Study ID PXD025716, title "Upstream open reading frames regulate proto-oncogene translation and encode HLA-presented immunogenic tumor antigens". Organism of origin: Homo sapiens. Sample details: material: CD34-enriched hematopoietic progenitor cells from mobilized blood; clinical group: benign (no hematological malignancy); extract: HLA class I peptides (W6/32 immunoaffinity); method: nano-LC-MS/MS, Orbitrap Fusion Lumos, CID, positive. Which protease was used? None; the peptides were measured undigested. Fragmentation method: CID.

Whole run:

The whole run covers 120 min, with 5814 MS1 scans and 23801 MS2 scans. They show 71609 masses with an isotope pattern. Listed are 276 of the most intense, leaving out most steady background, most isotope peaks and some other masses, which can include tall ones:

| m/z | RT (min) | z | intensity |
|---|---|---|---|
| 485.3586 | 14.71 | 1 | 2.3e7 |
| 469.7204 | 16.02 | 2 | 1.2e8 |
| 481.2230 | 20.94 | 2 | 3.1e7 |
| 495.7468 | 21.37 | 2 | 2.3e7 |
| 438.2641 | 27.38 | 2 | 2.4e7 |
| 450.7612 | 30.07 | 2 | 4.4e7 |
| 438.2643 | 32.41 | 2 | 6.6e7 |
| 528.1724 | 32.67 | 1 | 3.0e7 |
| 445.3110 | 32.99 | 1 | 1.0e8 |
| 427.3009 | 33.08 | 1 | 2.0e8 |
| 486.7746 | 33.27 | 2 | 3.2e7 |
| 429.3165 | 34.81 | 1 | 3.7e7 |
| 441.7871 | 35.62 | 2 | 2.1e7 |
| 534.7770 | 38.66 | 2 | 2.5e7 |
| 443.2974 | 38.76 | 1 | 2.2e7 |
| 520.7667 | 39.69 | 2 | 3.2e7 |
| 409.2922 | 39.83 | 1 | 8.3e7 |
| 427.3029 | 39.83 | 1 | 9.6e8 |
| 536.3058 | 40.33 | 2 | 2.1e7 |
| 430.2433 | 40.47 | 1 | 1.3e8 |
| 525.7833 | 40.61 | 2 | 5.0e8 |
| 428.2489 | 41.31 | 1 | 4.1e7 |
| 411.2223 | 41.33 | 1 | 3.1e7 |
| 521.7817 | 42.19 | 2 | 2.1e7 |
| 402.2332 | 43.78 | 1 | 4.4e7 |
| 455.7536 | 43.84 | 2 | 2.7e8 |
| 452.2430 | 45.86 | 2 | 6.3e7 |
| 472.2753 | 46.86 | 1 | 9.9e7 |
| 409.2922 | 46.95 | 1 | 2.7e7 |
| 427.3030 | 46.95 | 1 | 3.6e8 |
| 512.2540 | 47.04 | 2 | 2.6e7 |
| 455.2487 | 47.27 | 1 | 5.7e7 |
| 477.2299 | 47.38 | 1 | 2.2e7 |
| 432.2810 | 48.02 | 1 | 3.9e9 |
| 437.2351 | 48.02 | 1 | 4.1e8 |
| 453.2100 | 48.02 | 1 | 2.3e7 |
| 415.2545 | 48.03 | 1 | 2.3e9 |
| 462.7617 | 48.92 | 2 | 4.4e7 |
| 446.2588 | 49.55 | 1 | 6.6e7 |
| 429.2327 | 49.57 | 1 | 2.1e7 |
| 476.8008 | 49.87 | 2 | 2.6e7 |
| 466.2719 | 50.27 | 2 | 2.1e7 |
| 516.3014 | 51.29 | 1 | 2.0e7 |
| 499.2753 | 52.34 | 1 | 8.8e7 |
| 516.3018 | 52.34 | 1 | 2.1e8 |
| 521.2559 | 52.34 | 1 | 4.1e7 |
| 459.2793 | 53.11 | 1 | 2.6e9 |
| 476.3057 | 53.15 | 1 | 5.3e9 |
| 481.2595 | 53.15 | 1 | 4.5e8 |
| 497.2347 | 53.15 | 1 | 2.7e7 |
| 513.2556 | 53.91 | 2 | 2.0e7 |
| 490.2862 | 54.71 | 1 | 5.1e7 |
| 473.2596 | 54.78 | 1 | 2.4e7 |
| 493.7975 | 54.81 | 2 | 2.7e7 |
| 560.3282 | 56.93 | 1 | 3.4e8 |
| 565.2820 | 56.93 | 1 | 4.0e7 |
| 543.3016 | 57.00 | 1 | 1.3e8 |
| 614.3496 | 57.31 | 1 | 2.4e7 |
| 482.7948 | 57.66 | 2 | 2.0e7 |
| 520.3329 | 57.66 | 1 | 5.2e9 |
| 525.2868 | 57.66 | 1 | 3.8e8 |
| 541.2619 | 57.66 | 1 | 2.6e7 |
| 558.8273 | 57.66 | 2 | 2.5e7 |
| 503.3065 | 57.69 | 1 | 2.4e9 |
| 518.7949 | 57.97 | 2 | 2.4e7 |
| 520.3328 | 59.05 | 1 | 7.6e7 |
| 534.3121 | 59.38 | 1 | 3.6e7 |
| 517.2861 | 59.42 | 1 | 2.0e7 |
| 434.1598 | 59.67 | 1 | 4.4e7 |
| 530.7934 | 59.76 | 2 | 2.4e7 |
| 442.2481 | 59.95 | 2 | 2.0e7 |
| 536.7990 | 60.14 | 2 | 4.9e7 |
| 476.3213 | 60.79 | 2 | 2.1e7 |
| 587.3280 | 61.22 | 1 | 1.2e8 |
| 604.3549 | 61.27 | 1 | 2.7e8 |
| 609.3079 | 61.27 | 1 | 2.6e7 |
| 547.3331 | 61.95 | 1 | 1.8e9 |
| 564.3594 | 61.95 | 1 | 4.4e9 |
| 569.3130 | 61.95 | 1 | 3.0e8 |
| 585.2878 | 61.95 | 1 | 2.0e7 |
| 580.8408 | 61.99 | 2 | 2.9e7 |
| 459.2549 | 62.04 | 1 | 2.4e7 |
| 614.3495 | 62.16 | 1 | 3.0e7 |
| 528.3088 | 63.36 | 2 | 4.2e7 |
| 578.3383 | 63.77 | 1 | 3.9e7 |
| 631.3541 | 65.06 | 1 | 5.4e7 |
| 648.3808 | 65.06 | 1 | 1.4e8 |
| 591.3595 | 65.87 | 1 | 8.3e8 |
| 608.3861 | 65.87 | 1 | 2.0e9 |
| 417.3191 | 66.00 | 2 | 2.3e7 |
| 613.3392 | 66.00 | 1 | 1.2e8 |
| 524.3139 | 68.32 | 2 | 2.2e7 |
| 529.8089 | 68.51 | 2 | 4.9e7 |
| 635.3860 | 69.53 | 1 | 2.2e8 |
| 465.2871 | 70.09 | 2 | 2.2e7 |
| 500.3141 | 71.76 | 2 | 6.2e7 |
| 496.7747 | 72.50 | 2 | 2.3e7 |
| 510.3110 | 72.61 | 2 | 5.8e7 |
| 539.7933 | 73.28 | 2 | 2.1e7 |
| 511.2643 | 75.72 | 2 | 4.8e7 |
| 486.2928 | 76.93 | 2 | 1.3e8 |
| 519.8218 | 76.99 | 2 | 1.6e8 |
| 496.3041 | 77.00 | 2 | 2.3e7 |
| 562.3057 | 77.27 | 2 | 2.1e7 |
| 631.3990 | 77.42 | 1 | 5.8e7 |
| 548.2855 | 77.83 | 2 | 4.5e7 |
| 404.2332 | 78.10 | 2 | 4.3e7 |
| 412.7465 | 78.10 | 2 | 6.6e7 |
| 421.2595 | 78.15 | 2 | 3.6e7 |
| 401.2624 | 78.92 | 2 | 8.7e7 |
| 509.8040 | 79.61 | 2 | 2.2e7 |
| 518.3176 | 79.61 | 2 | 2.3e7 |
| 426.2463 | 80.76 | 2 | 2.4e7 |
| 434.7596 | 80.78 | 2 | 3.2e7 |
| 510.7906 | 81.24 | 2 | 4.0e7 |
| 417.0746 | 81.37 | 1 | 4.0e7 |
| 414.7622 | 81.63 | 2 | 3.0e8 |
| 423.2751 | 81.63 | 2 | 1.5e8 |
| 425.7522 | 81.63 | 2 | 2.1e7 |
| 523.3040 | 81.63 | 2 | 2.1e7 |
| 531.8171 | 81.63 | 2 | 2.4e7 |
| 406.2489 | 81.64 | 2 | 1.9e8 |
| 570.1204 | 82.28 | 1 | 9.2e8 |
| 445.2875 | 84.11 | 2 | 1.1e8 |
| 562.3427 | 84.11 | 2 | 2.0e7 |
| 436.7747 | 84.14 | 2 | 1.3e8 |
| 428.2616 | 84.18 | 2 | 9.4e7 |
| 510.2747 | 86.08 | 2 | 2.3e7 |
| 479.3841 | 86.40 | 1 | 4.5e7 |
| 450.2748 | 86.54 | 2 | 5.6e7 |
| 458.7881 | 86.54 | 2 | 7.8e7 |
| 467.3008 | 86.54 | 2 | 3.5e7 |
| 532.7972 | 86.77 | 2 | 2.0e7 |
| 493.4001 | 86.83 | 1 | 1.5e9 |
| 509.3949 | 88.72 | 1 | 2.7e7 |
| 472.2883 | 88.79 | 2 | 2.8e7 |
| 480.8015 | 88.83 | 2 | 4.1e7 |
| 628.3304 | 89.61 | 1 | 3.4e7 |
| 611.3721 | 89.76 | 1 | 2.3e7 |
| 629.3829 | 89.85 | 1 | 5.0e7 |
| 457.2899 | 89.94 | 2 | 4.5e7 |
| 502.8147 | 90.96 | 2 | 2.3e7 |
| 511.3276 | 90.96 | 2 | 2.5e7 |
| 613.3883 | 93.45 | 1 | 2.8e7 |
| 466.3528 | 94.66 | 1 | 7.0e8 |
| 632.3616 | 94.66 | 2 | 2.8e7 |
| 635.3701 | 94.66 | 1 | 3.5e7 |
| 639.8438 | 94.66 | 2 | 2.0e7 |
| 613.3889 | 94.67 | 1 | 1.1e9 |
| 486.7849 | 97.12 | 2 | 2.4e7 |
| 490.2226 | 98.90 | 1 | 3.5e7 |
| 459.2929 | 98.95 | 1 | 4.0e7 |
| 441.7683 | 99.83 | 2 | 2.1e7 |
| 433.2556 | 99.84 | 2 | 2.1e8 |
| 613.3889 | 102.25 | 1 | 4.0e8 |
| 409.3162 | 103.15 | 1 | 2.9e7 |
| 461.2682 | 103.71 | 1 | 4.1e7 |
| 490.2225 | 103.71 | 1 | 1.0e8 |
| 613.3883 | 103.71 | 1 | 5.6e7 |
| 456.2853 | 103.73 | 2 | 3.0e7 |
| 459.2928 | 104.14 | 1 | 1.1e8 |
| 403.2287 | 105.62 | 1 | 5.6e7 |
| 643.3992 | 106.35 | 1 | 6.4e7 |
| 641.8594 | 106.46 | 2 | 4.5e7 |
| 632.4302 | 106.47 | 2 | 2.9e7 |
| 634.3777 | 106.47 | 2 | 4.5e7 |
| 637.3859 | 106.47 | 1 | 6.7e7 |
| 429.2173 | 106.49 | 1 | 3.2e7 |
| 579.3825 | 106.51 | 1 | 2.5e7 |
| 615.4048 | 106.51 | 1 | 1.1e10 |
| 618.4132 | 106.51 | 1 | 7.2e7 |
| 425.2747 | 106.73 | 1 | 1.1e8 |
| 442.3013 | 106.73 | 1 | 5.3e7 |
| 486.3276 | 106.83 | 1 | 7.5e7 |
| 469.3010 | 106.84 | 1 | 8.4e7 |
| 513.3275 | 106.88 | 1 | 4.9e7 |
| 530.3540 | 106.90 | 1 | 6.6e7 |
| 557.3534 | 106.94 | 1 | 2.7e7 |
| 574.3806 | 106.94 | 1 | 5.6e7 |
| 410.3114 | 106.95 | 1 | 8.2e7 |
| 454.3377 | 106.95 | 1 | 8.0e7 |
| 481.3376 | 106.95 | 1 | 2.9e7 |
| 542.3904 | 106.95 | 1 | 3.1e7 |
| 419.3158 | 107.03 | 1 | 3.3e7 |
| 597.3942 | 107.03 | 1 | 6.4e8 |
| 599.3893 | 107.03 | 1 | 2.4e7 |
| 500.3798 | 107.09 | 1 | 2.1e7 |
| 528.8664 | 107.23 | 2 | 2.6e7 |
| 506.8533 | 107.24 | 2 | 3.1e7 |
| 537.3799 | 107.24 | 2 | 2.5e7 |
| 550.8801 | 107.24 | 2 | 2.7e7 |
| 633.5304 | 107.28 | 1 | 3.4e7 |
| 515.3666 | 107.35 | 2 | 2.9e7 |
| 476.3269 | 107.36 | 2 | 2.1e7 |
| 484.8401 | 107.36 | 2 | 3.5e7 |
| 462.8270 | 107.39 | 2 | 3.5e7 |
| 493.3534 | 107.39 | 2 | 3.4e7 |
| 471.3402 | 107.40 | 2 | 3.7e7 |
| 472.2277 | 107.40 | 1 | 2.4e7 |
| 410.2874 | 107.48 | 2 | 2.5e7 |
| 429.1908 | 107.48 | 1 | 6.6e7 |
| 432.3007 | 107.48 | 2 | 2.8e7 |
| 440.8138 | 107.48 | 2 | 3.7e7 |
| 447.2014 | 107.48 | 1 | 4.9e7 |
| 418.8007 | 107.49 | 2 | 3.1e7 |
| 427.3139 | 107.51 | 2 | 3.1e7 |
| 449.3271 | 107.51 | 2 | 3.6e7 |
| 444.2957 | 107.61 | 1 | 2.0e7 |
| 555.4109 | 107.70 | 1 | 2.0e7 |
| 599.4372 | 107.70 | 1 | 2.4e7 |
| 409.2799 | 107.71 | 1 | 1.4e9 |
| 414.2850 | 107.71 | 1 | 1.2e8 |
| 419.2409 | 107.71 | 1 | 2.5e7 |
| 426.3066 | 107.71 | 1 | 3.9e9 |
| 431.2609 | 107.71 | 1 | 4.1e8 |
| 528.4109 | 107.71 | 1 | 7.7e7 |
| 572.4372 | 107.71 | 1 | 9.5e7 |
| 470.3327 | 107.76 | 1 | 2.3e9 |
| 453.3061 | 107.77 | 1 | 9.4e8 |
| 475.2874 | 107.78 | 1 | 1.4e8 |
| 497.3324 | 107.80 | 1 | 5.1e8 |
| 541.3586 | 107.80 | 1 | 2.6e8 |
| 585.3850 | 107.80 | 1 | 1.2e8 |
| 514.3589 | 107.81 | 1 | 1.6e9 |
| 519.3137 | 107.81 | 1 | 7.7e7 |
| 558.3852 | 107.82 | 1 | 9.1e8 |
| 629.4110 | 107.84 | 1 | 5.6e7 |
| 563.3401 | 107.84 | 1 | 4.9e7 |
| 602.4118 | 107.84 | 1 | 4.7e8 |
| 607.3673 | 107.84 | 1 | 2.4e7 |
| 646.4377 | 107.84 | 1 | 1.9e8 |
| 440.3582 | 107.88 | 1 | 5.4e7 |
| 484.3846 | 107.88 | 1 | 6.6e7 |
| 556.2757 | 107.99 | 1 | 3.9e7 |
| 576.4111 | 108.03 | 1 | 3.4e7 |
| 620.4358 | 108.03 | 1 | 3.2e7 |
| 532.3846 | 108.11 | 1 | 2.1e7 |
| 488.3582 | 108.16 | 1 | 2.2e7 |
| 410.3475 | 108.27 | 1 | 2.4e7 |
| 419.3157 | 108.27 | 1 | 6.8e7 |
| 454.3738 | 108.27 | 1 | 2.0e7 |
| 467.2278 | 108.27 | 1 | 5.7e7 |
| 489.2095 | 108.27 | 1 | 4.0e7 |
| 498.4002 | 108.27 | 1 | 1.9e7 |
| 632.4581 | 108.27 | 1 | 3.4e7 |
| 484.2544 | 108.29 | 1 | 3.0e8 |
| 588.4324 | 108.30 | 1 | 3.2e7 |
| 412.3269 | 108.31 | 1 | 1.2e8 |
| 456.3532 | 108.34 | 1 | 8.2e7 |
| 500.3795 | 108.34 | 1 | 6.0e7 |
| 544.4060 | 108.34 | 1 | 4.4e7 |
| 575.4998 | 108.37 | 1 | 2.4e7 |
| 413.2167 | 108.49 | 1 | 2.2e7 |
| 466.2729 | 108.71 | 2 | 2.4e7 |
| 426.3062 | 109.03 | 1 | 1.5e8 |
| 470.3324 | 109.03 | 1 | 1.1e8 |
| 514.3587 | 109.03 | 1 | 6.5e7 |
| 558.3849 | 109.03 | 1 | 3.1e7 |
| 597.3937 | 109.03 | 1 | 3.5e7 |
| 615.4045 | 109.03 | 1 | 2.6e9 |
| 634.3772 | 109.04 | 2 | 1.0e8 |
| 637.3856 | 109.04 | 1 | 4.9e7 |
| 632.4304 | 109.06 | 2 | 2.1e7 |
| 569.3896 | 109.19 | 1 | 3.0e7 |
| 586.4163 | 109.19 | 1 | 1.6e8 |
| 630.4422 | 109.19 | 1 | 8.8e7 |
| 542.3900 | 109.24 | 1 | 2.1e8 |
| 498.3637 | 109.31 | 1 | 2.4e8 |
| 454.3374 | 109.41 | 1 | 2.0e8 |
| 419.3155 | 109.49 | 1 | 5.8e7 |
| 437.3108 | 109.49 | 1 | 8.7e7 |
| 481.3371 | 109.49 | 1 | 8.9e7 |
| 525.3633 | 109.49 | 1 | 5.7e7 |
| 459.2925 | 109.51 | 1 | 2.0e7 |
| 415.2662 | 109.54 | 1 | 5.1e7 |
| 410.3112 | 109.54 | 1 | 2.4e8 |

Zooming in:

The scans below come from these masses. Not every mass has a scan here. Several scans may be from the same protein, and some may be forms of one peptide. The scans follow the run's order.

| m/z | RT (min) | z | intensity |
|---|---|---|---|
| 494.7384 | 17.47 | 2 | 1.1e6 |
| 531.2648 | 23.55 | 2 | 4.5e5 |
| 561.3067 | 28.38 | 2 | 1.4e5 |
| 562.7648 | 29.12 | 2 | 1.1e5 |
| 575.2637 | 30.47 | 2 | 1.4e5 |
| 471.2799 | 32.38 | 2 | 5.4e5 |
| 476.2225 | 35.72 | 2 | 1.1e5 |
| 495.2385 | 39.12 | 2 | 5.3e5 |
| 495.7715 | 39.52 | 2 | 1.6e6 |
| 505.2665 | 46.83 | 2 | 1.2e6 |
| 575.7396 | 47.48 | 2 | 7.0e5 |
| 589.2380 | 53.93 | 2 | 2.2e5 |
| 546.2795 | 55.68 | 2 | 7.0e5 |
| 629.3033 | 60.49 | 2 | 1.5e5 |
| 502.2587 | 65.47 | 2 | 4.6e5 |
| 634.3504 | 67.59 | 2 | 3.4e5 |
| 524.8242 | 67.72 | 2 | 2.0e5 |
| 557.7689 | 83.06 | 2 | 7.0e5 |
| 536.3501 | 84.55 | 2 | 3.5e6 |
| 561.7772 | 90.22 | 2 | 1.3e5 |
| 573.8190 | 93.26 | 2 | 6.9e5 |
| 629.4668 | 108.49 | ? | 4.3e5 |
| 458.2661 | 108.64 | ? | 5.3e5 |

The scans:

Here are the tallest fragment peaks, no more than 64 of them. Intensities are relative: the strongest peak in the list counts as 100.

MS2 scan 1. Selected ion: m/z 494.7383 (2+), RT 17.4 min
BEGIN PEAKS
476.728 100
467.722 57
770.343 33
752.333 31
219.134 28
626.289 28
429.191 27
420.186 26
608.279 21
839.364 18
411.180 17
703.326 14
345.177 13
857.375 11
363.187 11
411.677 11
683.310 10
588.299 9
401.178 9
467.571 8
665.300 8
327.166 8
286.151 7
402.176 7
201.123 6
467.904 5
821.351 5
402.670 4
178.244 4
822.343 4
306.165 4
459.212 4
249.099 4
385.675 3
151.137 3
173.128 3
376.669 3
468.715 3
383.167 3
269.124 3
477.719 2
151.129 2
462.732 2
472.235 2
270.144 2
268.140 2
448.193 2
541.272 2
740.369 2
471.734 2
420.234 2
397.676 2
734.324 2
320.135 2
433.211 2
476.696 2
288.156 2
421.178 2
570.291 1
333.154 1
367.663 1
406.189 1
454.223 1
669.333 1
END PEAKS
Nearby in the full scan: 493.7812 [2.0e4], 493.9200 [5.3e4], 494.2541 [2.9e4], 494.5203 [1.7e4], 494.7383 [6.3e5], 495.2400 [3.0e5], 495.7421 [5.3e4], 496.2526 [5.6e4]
Fragment ions:
m/z 219.134: y2
m/z 306.165: y3
m/z 363.187: y4
m/z 588.299: y6
m/z 703.326: y7
m/z 286.151: b2
m/z 401.178: b3
m/z 626.289: b5
m/z 683.310: b6
m/z 770.343: b7
m/z 385.675: b7 2+
m/z 857.375: b8
m/z 429.191: b8 2+
m/z 201.123: y2-H2O
m/z 288.156: y3-H2O
m/z 345.177: y4-H2O
m/z 570.291: y6-H2O
m/z 268.140: b2-H2O
m/z 269.124: b2-NH3
m/z 383.167: b3-H2O
m/z 608.279: b5-H2O
m/z 665.300: b6-H2O
m/z 333.154: b6-H2O 2+
m/z 752.333: b7-H2O
m/z 376.669: b7-H2O 2+
m/z 839.364: b8-H2O
m/z 420.186: b8-H2O 2+
Matches:
- ERDPQGSSL (99%)
Source protein: Zinc finger and SCAN domain-containing protein 18 (ZSCAN18, Q8TBC5)

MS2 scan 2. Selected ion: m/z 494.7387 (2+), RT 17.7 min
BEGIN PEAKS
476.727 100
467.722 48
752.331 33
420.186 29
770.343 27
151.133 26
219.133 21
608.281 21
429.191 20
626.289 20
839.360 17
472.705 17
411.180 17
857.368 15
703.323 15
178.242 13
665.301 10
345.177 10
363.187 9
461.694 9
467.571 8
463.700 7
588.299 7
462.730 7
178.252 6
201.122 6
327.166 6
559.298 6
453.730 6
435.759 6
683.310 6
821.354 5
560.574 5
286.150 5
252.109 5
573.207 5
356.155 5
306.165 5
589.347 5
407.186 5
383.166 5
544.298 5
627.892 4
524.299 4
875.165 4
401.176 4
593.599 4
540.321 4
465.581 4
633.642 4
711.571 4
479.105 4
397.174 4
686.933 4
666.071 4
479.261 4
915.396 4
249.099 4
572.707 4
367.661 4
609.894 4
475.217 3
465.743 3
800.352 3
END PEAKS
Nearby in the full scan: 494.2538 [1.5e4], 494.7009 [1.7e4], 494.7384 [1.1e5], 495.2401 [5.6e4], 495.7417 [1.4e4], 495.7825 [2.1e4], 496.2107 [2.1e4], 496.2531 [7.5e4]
Same precursor as scan 1 and at about the same time. Shared peaks include that scan's b7, b8, b8 2+, y2, y3, y4, y6 and y7.
Fragment ions:
m/z 219.133: y2
m/z 306.165: y3
m/z 363.187: y4
m/z 588.299: y6
m/z 703.323: y7
m/z 286.150: b2
m/z 401.176: b3
m/z 626.289: b5
m/z 683.310: b6
m/z 770.343: b7
m/z 857.368: b8
m/z 429.191: b8 2+
m/z 201.122: y2-H2O
m/z 345.177: y4-H2O
m/z 383.166: b3-H2O
m/z 608.281: b5-H2O
m/z 665.301: b6-H2O
m/z 752.331: b7-H2O
m/z 839.360: b8-H2O
m/z 420.186: b8-H2O 2+
Matches:
- ERDPQGSSL (99%)
Source protein: Zinc finger and SCAN domain-containing protein 18 (ZSCAN18, Q8TBC5)

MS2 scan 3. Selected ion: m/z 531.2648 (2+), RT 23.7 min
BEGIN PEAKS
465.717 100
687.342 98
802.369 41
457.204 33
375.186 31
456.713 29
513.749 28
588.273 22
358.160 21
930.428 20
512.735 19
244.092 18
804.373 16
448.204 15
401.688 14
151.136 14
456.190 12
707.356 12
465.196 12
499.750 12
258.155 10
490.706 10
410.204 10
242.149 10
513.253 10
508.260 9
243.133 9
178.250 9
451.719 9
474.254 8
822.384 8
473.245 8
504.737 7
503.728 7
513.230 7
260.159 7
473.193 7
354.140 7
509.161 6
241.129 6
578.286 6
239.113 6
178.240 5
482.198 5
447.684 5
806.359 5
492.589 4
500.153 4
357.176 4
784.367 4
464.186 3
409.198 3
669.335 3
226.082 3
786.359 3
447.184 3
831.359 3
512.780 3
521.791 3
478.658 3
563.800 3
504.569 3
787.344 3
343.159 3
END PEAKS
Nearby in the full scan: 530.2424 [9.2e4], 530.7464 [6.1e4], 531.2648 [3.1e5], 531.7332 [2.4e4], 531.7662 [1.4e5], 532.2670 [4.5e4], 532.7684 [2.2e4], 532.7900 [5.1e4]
Fragment ions:
m/z 260.159: y2
m/z 375.186: y3
m/z 474.254: y4
m/z 804.373: y7
m/z 258.155: b2
m/z 473.245: b4
m/z 588.273: b5
m/z 687.342: b6
m/z 802.369: b7
m/z 401.688: b7 2+
m/z 930.428: b8
m/z 465.717: b8 2+
m/z 242.149: y2-H2O
m/z 243.133: y2-NH3
m/z 357.176: y3-H2O
m/z 358.160: y3-NH3
m/z 786.359: y7-H2O
m/z 787.344: y7-NH3
m/z 241.129: b2-NH3
m/z 669.335: b6-H2O
m/z 456.713: b8-H2O 2+
m/z 457.204: b8-NH3 2+
m/z 244.092: internal-QD
m/z 343.159: internal-QDV
Matches:
- TRSQDVDQL (99%)
Source protein: Sister chromatid cohesion protein PDS5 homolog A (PDS5A, Q29RF7)

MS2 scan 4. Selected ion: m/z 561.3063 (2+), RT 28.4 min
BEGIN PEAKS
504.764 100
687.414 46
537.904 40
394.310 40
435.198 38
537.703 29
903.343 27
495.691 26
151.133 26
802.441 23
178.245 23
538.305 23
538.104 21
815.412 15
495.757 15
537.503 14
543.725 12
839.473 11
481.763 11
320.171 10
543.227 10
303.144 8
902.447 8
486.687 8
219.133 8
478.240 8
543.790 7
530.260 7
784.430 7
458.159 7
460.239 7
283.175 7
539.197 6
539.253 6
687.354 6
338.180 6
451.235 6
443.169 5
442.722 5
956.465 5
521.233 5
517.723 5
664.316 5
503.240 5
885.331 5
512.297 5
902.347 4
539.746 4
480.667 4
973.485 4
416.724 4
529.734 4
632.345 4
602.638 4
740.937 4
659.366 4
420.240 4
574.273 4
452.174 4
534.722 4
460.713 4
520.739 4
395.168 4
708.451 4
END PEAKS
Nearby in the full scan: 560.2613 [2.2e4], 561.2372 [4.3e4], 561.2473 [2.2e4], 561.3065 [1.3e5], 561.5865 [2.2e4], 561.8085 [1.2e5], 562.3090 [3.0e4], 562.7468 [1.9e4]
Fragment ions:
m/z 687.414: y6
m/z 802.441: y7
m/z 320.171: b2
m/z 435.198: b3
m/z 416.724: b6 2+
m/z 460.239: b7 2+
m/z 495.757: b8 2+
m/z 784.430: y7-H2O
m/z 303.144: b2-NH3
m/z 574.273: b4-NH3
m/z 687.354: b5-NH3
m/z 815.412: b6-NH3
m/z 902.447: b7-NH3
m/z 451.235: b7-H2O 2+
m/z 973.485: b8-NH3
Matches:
- YRDRIQSAL (95%)
Source protein: Nuclear pore complex protein Nup107 (NUP107, P57740)

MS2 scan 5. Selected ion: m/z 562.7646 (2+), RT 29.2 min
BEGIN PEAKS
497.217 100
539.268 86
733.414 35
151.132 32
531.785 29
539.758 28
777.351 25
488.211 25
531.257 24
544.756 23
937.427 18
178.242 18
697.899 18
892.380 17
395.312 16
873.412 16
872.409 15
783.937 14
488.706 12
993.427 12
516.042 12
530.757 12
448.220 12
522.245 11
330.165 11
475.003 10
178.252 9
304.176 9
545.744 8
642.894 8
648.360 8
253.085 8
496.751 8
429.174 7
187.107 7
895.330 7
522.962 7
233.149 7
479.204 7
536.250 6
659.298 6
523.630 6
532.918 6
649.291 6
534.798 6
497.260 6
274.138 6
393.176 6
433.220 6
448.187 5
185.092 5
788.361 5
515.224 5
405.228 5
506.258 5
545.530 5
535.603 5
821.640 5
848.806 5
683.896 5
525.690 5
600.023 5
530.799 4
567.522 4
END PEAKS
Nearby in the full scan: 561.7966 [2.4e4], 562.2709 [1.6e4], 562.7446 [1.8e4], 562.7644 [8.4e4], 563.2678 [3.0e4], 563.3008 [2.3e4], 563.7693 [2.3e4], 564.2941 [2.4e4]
Fragment ions:
m/z 233.149: y2
m/z 304.176: b2
m/z 433.220: b3
m/z 649.291: b5
m/z 777.351: b6
m/z 892.380: b7
m/z 993.427: b8
m/z 497.217: b8 2+
m/z 330.165: y3-H2O
m/z 488.211: b8-H2O 2+
m/z 488.706: b8-NH3 2+
m/z 405.228: a3
Matches:
- FREESQDTL (99%)
Source protein: C-myc promoter-binding protein (DENND4A, Q7Z401)

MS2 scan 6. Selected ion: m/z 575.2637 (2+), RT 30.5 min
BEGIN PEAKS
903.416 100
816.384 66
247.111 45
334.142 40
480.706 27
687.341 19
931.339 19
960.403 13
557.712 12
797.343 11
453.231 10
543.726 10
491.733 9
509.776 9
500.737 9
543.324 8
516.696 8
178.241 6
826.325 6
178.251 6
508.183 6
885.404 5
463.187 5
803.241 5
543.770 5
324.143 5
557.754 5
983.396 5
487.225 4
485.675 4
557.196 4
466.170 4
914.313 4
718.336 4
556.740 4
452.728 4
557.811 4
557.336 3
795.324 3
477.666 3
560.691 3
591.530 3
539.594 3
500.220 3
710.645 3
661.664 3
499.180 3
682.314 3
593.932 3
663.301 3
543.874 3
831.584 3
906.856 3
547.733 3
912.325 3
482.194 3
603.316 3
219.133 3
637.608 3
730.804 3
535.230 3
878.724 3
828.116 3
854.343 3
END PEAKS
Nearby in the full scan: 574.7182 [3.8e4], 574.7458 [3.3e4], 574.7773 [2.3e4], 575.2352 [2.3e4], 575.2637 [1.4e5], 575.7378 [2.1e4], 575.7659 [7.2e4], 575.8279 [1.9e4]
Fragment ions:
m/z 247.111: y2
m/z 334.142: y3
m/z 463.187: y4
m/z 663.301: y6
m/z 487.225: b4
m/z 687.341: b6
m/z 816.384: b7
m/z 903.416: b8
m/z 500.737: b9 2+
m/z 885.404: b8-H2O
m/z 491.733: b9-H2O 2+
Matches:
- SRNESLESPM (99%)
Source protein: Starch-binding domain-containing protein 1 (STBD1, O95210)

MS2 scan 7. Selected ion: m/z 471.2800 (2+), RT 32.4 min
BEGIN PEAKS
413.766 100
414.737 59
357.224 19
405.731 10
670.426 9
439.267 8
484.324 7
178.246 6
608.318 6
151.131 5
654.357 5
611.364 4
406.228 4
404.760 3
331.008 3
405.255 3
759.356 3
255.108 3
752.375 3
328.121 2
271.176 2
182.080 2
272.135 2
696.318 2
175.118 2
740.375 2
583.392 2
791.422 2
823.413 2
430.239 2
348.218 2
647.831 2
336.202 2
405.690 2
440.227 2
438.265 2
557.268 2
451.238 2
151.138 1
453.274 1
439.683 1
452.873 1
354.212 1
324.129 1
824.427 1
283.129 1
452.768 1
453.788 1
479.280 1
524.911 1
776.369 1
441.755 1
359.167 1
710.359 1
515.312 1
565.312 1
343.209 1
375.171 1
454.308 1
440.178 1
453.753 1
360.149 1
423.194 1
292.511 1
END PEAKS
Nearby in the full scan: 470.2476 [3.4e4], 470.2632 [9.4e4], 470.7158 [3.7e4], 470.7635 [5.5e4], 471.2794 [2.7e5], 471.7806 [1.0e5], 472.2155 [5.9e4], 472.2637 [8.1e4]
Fragment ions:
m/z 484.324: y4
m/z 583.392: y5
m/z 670.426: y6
m/z 413.766: y7 2+
m/z 272.135: b2
m/z 359.167: b3
m/z 654.357: b6
m/z 405.731: b7 2+
m/z 271.176: y2-NH3
m/z 404.760: y7-H2O 2+
m/z 405.255: y7-NH3 2+
m/z 255.108: b2-NH3
m/z 440.227: b4-H2O
m/z 343.209: internal-RSV
Matches:
- DRSVPVRL (99%)
Source protein: Signal peptidase complex subunit 3 (SPCS3, P61009)

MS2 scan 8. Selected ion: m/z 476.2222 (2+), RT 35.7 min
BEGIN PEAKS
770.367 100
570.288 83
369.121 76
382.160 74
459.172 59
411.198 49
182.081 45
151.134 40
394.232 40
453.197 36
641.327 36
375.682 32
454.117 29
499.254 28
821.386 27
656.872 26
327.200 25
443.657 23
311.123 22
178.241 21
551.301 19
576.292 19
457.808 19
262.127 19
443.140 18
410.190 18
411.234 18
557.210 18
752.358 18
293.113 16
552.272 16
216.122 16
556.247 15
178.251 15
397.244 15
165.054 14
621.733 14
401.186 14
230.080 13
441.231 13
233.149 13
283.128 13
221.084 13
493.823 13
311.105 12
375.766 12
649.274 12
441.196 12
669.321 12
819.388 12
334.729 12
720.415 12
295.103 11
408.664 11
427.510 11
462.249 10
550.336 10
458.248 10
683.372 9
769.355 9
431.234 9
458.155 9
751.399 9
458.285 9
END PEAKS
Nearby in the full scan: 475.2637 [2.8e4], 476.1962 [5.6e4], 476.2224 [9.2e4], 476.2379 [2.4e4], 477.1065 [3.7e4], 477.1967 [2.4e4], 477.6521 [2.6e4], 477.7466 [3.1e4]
Fragment ions:
m/z 182.081: y1
m/z 311.123: y2
m/z 382.160: y3
m/z 453.197: y4
m/z 499.254: b5
m/z 570.288: b6
m/z 641.327: b7
m/z 770.367: b8
m/z 293.113: y2-H2O
m/z 752.358: b8-H2O
Matches:
- EAAQVAAEY (80%)
Source protein: Rhophilin-1 (RHPN1, Q8TCX5), if the peptide is right

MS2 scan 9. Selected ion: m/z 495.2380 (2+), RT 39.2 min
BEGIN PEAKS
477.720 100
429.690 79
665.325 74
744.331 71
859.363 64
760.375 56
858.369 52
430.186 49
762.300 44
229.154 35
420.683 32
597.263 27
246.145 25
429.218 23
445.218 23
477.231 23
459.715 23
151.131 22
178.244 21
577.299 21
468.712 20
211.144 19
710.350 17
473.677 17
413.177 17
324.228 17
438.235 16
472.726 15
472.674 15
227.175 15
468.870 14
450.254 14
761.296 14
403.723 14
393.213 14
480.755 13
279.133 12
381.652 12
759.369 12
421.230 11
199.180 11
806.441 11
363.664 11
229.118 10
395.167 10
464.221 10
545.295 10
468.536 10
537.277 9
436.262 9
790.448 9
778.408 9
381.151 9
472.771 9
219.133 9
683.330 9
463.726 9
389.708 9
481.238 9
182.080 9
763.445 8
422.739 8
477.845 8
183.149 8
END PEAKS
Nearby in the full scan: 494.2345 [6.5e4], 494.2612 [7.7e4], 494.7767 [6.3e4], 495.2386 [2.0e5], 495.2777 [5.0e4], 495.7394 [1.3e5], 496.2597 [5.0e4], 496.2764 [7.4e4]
Fragment ions:
m/z 246.145: y2
m/z 393.213: y3
m/z 577.299: y5
m/z 413.177: b4
m/z 597.263: b6
m/z 744.331: b7
m/z 858.369: b8
m/z 429.690: b8 2+
m/z 229.118: y2-NH3
m/z 395.167: b4-H2O
m/z 363.664: b7-H2O 2+
m/z 420.683: b8-H2O 2+
Matches:
- THSSPSFNL (99%)
Source protein: C-myc promoter-binding protein (DENND4A, Q7Z401)

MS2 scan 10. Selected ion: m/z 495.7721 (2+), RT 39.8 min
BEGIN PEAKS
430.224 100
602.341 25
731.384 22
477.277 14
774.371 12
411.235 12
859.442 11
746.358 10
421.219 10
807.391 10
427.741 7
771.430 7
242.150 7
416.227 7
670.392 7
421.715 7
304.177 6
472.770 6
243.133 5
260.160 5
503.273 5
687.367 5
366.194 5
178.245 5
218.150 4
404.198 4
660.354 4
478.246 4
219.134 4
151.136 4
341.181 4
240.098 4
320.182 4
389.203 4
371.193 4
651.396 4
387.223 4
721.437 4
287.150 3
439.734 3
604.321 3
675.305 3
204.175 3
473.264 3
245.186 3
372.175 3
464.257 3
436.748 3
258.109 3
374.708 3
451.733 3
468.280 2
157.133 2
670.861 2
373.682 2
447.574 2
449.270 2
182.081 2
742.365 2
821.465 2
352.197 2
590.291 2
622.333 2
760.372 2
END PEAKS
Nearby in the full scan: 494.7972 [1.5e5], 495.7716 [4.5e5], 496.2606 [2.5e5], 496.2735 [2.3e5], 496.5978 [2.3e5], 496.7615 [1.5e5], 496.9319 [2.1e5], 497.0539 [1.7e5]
Fragment ions:
m/z 260.160: y2
m/z 389.203: y3
m/z 687.367: y7
m/z 304.177: b2
m/z 503.273: b5
m/z 602.341: b6
m/z 731.384: b7
m/z 366.194: b7 2+
m/z 859.442: b8
m/z 430.224: b8 2+
m/z 242.150: y2-H2O
m/z 243.133: y2-NH3
m/z 371.193: y3-H2O
m/z 372.175: y3-NH3
m/z 287.150: b2-NH3
m/z 421.219: b8-H2O 2+
m/z 421.715: b8-NH3 2+
m/z 240.098: internal-EQ-H2O
m/z 258.109: internal-EQ
Matches:
- FRAGAVEQL (99%)
Source protein: Signal recognition particle receptor subunit alpha (SRPRA, P08240)

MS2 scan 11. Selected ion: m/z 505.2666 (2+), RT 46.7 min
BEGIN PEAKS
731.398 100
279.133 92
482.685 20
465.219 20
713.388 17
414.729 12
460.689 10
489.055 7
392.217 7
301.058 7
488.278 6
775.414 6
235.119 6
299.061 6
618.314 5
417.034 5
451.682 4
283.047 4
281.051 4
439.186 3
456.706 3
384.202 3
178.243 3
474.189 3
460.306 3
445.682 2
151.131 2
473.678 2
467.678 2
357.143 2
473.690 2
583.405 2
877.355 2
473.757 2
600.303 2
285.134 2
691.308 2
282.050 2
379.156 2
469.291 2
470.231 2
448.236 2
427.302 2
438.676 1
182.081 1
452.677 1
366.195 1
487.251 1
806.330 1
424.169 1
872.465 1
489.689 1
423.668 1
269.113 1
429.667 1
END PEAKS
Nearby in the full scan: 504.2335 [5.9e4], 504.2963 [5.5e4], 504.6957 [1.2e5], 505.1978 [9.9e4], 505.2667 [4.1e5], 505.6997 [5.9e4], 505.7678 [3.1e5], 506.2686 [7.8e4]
Fragment ions:
m/z 182.081: y1
m/z 279.133: y2
m/z 392.217: y3
m/z 775.414: y6
m/z 872.465: y7
m/z 235.119: b2
m/z 618.314: b5
m/z 731.398: b6
m/z 414.729: b7 2+
m/z 600.303: b5-H2O
m/z 713.388: b6-H2O
m/z 285.134: internal-HF
m/z 384.202: internal-HFV
Matches:
- HPHFVIPY (99%)
Source protein: Amyloid-beta precursor protein (APP, P05067)

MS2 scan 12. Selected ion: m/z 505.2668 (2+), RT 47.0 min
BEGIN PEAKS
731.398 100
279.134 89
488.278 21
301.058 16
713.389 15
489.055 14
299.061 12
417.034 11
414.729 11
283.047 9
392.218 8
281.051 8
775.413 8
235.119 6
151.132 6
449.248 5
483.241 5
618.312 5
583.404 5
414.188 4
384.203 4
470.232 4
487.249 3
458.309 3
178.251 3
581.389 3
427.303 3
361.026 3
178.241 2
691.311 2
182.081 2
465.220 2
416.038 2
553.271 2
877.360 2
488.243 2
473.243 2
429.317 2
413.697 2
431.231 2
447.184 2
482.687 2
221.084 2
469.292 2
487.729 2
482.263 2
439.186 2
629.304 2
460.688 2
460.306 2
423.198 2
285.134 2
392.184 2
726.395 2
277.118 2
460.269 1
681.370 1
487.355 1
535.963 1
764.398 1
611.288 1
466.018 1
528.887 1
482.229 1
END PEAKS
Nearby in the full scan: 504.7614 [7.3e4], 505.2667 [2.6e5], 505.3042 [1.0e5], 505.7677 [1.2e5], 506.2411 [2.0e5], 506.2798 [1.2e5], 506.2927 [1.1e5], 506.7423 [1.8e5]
Same precursor as scan 11 and at about the same time. The peaks in common include scan 11's b2, b5, b6, b7 2+, y1, y2, y3 and y6.
Fragment ions:
m/z 182.081: y1
m/z 279.134: y2
m/z 392.218: y3
m/z 775.413: y6
m/z 235.119: b2
m/z 618.312: b5
m/z 731.398: b6
m/z 414.729: b7 2+
m/z 713.389: b6-H2O
m/z 285.134: internal-HF
m/z 384.203: internal-HFV
Matches:
- HPHFVIPY (99%)
Source protein: Amyloid-beta precursor protein (APP, P05067)

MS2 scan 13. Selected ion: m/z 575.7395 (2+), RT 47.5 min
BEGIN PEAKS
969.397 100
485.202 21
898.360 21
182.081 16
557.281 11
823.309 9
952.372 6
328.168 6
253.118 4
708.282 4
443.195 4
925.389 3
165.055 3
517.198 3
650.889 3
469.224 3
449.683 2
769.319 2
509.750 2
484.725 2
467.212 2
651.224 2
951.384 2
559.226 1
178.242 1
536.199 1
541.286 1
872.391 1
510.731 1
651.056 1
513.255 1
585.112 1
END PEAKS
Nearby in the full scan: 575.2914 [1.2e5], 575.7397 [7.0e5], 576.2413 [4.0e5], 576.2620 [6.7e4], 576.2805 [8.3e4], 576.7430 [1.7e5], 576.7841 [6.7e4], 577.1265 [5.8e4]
Fragment ions:
m/z 182.081: y1
m/z 253.118: y2
m/z 708.282: y6
m/z 823.309: y7
m/z 328.168: b3
m/z 443.195: b4
m/z 769.319: b7
m/z 898.360: b8
m/z 969.397: b9
m/z 951.384: b9-H2O
m/z 952.372: b9-NH3
Matches:
- MPVDPDNEAY (98%)
Source protein: Alpha-synuclein (SNCA, P37840)

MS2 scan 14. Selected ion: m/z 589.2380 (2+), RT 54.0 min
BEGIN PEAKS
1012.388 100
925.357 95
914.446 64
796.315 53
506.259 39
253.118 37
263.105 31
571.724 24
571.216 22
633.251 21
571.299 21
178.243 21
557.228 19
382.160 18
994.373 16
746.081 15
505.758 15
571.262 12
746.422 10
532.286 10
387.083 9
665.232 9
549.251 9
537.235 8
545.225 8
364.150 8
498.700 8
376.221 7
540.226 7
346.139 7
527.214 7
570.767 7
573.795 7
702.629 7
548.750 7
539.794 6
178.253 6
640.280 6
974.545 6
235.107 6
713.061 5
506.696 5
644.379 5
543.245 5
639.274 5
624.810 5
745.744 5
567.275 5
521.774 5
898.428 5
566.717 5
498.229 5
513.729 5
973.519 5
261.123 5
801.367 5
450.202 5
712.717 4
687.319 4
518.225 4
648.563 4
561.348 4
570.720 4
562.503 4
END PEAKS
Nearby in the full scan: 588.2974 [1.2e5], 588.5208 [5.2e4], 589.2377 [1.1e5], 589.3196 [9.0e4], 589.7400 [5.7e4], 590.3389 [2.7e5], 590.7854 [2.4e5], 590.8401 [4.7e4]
Fragment ions:
m/z 253.118: y2
m/z 382.160: y3
m/z 545.225: y4
m/z 261.123: b2
m/z 518.225: b4
m/z 633.251: b5
m/z 796.315: b6
m/z 925.357: b7
m/z 1012.388: b8
m/z 235.107: y2-H2O
m/z 364.150: y3-H2O
m/z 527.214: y4-H2O
m/z 994.373: b8-H2O
Matches:
- YPQEDYESF (99%)
Source protein: C-myc promoter-binding protein (DENND4A, Q7Z401)

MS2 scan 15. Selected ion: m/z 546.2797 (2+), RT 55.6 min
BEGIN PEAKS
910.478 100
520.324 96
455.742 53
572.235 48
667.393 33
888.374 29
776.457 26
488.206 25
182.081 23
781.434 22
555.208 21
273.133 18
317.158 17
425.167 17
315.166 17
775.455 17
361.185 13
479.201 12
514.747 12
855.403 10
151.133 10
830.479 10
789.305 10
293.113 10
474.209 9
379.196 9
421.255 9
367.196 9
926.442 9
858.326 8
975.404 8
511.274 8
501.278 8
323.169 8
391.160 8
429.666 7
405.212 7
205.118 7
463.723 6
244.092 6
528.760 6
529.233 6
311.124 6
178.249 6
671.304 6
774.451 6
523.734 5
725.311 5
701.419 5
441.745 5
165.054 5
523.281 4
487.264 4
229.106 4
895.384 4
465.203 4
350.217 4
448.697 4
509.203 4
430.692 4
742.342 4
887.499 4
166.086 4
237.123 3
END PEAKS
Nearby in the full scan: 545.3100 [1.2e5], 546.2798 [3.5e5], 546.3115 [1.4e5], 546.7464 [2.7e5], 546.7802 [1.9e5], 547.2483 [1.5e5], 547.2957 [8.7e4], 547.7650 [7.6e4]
Fragment ions:
m/z 182.081: y1
m/z 311.124: y2
m/z 425.167: y3
m/z 572.235: y4
m/z 671.304: y5
m/z 742.342: y6
m/z 350.217: b3
m/z 421.255: b4
m/z 520.324: b5
m/z 667.393: b6
m/z 781.434: b7
m/z 910.478: b8
m/z 455.742: b8 2+
m/z 293.113: y2-H2O
m/z 555.208: y4-NH3
m/z 725.311: y6-NH3
m/z 244.092: internal-NE
m/z 361.185: internal-VFN
m/z 391.160: internal-FNE
Matches:
- HLVAVFNEY (99%)
Source protein: Annexin A11 (ANXA11, P50995)

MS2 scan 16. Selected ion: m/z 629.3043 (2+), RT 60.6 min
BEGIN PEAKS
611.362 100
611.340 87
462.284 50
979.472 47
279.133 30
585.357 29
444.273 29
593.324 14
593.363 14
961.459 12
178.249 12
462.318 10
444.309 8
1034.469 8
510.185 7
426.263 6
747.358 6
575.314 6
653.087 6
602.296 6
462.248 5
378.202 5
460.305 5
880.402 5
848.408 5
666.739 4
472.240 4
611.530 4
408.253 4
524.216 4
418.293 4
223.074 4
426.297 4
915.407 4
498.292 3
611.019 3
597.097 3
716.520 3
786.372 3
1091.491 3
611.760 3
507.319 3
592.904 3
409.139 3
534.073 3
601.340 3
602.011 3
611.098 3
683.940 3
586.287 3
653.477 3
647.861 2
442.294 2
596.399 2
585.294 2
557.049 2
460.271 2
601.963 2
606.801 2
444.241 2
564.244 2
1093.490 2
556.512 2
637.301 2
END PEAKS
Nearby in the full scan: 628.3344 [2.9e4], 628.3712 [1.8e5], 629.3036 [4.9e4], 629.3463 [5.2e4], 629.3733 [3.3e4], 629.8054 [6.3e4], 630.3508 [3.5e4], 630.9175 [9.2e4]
Fragment ions:
m/z 279.133: y2
m/z 378.202: y3
m/z 786.372: y7
m/z 915.407: y8
m/z 472.240: b5
m/z 880.402: b9
m/z 979.472: b10
m/z 961.459: b10-H2O
m/z 444.241: a5
Matches:
- SALAEGSTYVPY (90%)
Source protein: Kinesin-1 heavy chain (KIF5B, P33176)

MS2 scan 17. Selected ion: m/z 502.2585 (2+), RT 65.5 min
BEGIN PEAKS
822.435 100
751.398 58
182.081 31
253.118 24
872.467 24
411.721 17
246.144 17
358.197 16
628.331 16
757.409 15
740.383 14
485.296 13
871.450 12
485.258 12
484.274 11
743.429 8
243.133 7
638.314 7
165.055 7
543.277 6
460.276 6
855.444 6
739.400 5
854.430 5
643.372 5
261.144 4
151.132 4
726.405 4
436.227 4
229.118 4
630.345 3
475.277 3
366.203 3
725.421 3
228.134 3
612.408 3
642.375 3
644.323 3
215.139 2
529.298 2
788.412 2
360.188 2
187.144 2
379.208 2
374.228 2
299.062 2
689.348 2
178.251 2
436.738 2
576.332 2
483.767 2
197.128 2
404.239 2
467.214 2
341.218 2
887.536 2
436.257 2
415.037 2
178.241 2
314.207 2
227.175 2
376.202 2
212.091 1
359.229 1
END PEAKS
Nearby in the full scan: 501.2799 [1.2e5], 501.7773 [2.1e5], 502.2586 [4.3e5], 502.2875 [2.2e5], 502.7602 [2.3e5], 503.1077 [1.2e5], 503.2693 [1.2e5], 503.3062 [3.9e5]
Fragment ions:
m/z 182.081: y1
m/z 253.118: y2
m/z 366.203: y3
m/z 638.314: b6
m/z 751.398: b7
m/z 822.435: b8
m/z 871.450: y8-H2O
m/z 227.175: internal-LL
Matches:
- NPTDPLLAY (99%)
Source protein: Arginine-glutamic acid dipeptide repeats protein (RERE, Q9P2R6)
Likely co-fragmented peptide: TLVDNTINL/2 at m/z 501.78, with b2 215.139, y2 246.144, b3 314.207, y3 359.229, y4 460.276, b5 543.277, b6 644.323, y6 689.348, b7 757.409, y7 788.412

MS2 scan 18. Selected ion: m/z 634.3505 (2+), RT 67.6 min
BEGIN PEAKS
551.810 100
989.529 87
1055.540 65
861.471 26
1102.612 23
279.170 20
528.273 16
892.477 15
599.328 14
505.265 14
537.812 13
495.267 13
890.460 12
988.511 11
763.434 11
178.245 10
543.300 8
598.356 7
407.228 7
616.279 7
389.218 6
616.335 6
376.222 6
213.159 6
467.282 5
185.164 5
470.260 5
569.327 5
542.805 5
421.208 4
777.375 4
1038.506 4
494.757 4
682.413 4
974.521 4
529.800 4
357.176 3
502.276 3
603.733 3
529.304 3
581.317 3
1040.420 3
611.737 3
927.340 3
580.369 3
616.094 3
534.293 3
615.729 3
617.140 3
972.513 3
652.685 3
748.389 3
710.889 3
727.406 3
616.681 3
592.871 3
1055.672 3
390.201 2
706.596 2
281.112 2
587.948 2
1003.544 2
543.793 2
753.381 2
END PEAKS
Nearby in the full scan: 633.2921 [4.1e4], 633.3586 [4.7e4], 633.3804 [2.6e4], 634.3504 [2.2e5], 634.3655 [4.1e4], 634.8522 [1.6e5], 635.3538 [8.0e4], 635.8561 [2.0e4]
Fragment ions:
m/z 279.170: y2
m/z 407.228: y3
m/z 763.434: y6
m/z 892.477: y7
m/z 1055.540: y8
m/z 528.273: y8 2+
m/z 213.159: b2
m/z 376.222: b3
m/z 505.265: b4
m/z 748.389: b6
m/z 861.471: b7
m/z 989.529: b8
m/z 495.267: b8 2+
m/z 1102.612: b9
m/z 551.810: b9 2+
m/z 389.218: y3-H2O
m/z 390.201: y3-NH3
m/z 1038.506: y8-NH3
m/z 616.335: b5-NH3
m/z 542.805: b9-H2O 2+
m/z 543.300: b9-NH3 2+
m/z 185.164: a2
m/z 357.176: internal-DIQ
m/z 421.208: internal-YEK
m/z 470.260: internal-DIQL
m/z 534.293: internal-LYEK
Matches:
- VLYEKDIQLF (99%)
Source protein: AKT-interacting protein (AKTIP, Q9H8T0)

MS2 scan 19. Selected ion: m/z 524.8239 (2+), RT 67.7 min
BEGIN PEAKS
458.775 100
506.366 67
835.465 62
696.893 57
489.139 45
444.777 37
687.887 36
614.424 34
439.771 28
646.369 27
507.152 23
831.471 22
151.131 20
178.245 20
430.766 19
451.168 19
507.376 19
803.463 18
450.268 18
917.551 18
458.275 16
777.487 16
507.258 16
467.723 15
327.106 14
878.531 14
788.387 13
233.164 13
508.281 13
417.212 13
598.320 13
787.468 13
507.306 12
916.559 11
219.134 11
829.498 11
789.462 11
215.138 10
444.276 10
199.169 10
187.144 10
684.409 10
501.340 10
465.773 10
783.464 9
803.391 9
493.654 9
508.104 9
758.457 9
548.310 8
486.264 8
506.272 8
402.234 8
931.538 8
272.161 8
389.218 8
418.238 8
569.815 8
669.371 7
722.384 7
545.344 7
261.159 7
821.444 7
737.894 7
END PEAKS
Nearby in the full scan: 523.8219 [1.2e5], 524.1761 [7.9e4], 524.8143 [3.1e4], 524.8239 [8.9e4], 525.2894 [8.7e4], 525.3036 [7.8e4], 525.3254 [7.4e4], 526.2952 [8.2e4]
Fragment ions:
m/z 501.340: y4
m/z 614.424: y5
m/z 777.487: y6
m/z 878.531: y7
m/z 439.771: y7 2+
m/z 272.161: b3
m/z 548.310: b5
m/z 917.551: b8
m/z 430.766: y7-H2O 2+
m/z 417.212: b4-H2O
m/z 450.268: b8-H2O 2+
Matches:
- GLTYIKIQL (99%)
Source protein: Dual E2 ubiquitin-conjugating enzyme/E3 ubiquitin-protein ligase BIRC6 (BIRC6, Q9NR09)
Likely co-fragmented peptide: TLLERAFSL/2 at m/z 525.30, with b2 215.138, y2 219.134, b6 684.409, y6 722.384, b7 831.471, y7 835.465

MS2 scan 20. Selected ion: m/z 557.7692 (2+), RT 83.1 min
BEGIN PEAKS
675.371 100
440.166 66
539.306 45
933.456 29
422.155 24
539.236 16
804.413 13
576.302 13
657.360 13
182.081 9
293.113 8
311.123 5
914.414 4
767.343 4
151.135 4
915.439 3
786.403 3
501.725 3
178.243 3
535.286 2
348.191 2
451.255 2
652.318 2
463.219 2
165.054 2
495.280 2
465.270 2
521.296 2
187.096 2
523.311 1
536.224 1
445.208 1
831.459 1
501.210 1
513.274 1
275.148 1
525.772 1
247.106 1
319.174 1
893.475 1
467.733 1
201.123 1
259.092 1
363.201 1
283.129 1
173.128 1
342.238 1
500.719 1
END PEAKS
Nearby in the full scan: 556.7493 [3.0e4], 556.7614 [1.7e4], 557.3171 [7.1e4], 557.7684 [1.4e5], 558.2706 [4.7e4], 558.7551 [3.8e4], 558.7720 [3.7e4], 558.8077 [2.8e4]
Fragment ions:
m/z 182.081: y1
m/z 311.123: y2
m/z 440.166: y3
m/z 539.236: y4
m/z 652.318: y5
m/z 767.343: y6
m/z 914.414: y7
m/z 201.123: b2
m/z 348.191: b3
m/z 463.219: b4
m/z 576.302: b5
m/z 675.371: b6
m/z 804.413: b7
m/z 933.456: b8
m/z 293.113: y2-H2O
m/z 422.155: y3-H2O
m/z 445.208: b4-H2O
m/z 657.360: b6-H2O
m/z 786.403: b7-H2O
m/z 915.439: b8-H2O
m/z 173.128: a2
m/z 259.092: internal-EE
Matches:
- TVFDLVEEY (99%)
Source protein: Nuclear pore complex protein Nup107 (NUP107, P57740)

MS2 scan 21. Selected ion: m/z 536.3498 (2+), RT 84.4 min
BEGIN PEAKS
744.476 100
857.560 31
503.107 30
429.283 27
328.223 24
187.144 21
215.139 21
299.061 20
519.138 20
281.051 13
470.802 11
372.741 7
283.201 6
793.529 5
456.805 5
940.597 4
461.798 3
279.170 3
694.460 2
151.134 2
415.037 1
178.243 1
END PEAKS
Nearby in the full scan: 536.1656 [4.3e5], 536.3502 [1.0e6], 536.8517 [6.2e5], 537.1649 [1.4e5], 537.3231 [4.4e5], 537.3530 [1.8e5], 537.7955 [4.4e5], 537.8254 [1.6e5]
Fragment ions:
m/z 279.170: y2
m/z 744.476: y6
m/z 372.741: y6 2+
m/z 857.560: y7
m/z 429.283: y7 2+
m/z 215.139: b2
m/z 328.223: b3
m/z 694.460: b6
m/z 793.529: b7
m/z 940.597: b8
m/z 470.802: b8 2+
m/z 461.798: b8-H2O 2+
m/z 187.144: a2
Matches:
- TLLPLRVFL (99%)
Source protein: Transmembrane anterior posterior transformation protein 1 homolog (TAPT1, Q6NXT6)

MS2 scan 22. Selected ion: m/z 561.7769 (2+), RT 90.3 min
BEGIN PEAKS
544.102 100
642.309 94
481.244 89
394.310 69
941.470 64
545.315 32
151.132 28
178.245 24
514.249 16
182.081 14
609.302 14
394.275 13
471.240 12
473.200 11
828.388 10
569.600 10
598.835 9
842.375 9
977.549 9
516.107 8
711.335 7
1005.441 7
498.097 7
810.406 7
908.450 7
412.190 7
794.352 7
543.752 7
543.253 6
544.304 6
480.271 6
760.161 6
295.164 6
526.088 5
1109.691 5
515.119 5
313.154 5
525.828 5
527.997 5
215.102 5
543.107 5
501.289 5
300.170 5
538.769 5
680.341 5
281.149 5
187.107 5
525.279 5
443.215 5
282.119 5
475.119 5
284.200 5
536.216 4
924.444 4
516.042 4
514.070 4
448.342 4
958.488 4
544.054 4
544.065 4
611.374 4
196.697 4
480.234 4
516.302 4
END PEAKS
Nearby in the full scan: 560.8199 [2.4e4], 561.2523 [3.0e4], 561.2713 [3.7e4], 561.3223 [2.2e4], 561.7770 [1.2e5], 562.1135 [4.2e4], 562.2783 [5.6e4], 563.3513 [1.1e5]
Fragment ions:
m/z 182.081: y1
m/z 295.164: y2
m/z 481.244: y3
m/z 609.302: y4
m/z 680.341: y5
m/z 908.450: y7
m/z 215.102: b2
m/z 443.215: b4
m/z 514.249: b5
m/z 642.309: b6
m/z 828.388: b7
m/z 941.470: b8
m/z 924.444: b8-NH3
m/z 187.107: a2
Matches:
- DVLDAQWLY (99%)
Source protein: H/ACA ribonucleoprotein complex subunit DKC1 (DKC1, O60832)

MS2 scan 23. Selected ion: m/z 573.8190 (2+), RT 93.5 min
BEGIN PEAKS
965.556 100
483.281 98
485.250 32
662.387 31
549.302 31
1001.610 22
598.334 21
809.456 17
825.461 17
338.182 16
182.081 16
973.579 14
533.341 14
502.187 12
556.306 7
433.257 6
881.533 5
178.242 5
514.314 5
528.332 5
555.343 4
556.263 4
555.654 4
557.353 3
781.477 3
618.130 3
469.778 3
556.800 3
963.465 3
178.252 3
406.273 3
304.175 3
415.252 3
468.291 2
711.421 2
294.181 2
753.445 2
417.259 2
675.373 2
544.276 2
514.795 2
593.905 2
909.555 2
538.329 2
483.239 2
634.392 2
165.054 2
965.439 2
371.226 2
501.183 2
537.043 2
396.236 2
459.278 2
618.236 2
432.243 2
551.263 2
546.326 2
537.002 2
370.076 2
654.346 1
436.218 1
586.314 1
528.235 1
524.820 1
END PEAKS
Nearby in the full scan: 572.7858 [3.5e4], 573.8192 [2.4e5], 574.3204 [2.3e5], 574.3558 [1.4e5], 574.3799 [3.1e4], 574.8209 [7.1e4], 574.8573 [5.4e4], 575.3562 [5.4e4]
Fragment ions:
m/z 182.081: y1
m/z 338.182: y2
m/z 485.250: y3
m/z 598.334: y4
m/z 711.421: y5
m/z 825.461: y6
m/z 469.778: y7 2+
m/z 436.218: b4
m/z 549.302: b5
m/z 662.387: b6
m/z 809.456: b7
m/z 965.556: b8
m/z 483.281: b8 2+
m/z 294.181: a3
m/z 634.392: a6
m/z 304.175: internal-FR
m/z 417.259: internal-IFR
Matches:
- [Gln->pyro-Glu]-QPINLIFRY (99%)
Source protein: Small nuclear ribonucleoprotein E (SNRPE, P62304)

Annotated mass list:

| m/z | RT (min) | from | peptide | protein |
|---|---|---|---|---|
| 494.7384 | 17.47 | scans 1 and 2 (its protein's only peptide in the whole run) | ERDPQGSSL | ZSCAN18 (rests on one peptide) |
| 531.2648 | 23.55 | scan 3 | TRSQDVDQL | PDS5A |
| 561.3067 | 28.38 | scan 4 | YRDRIQSAL | NUP107 |
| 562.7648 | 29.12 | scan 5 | FREESQDTL | DENND4A |
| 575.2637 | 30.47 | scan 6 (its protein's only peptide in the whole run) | SRNESLESPM | STBD1 (rests on one peptide) |
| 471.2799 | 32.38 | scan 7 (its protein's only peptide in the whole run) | DRSVPVRL | SPCS3 (rests on one peptide) |
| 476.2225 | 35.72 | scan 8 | EAAQVAAEY (uncertain) | RHPN1, if the peptide is right |
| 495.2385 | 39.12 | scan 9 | THSSPSFNL | DENND4A |
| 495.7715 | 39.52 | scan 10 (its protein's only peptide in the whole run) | FRAGAVEQL | SRPRA (rests on one peptide) |
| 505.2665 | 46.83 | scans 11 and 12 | HPHFVIPY | APP |
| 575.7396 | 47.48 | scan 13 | MPVDPDNEAY | SNCA |
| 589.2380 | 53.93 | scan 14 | YPQEDYESF | DENND4A |
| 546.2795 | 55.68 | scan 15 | HLVAVFNEY | ANXA11 |
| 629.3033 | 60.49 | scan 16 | SALAEGSTYVPY | KIF5B |
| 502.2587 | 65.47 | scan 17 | NPTDPLLAY | RERE |
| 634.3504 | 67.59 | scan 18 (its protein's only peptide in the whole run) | VLYEKDIQLF | AKTIP (rests on one peptide) |
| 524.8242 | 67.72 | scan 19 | GLTYIKIQL | BIRC6 |
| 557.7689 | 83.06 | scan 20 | TVFDLVEEY | NUP107 |
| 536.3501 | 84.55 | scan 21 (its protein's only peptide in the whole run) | TLLPLRVFL | TAPT1 (rests on one peptide) |
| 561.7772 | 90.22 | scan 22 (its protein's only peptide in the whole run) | DVLDAQWLY | DKC1 (rests on one peptide) |
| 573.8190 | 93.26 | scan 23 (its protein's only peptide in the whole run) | [Gln->pyro-Glu]-QPINLIFRY | SNRPE (rests on one peptide) |
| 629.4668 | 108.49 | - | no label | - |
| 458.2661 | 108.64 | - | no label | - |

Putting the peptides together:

- Scans 4 and 20: 2 peptides of Nuclear pore complex protein Nup107 (NUP107, P57740). These scans cover residues 169-177 and 226-234 of its 925 residues.
- Scans 5, 9 and 14: 3 peptides of C-myc promoter-binding protein (DENND4A, Q7Z401). These scans cover residues 216-224 and 1291-1308 of its 1863 residues.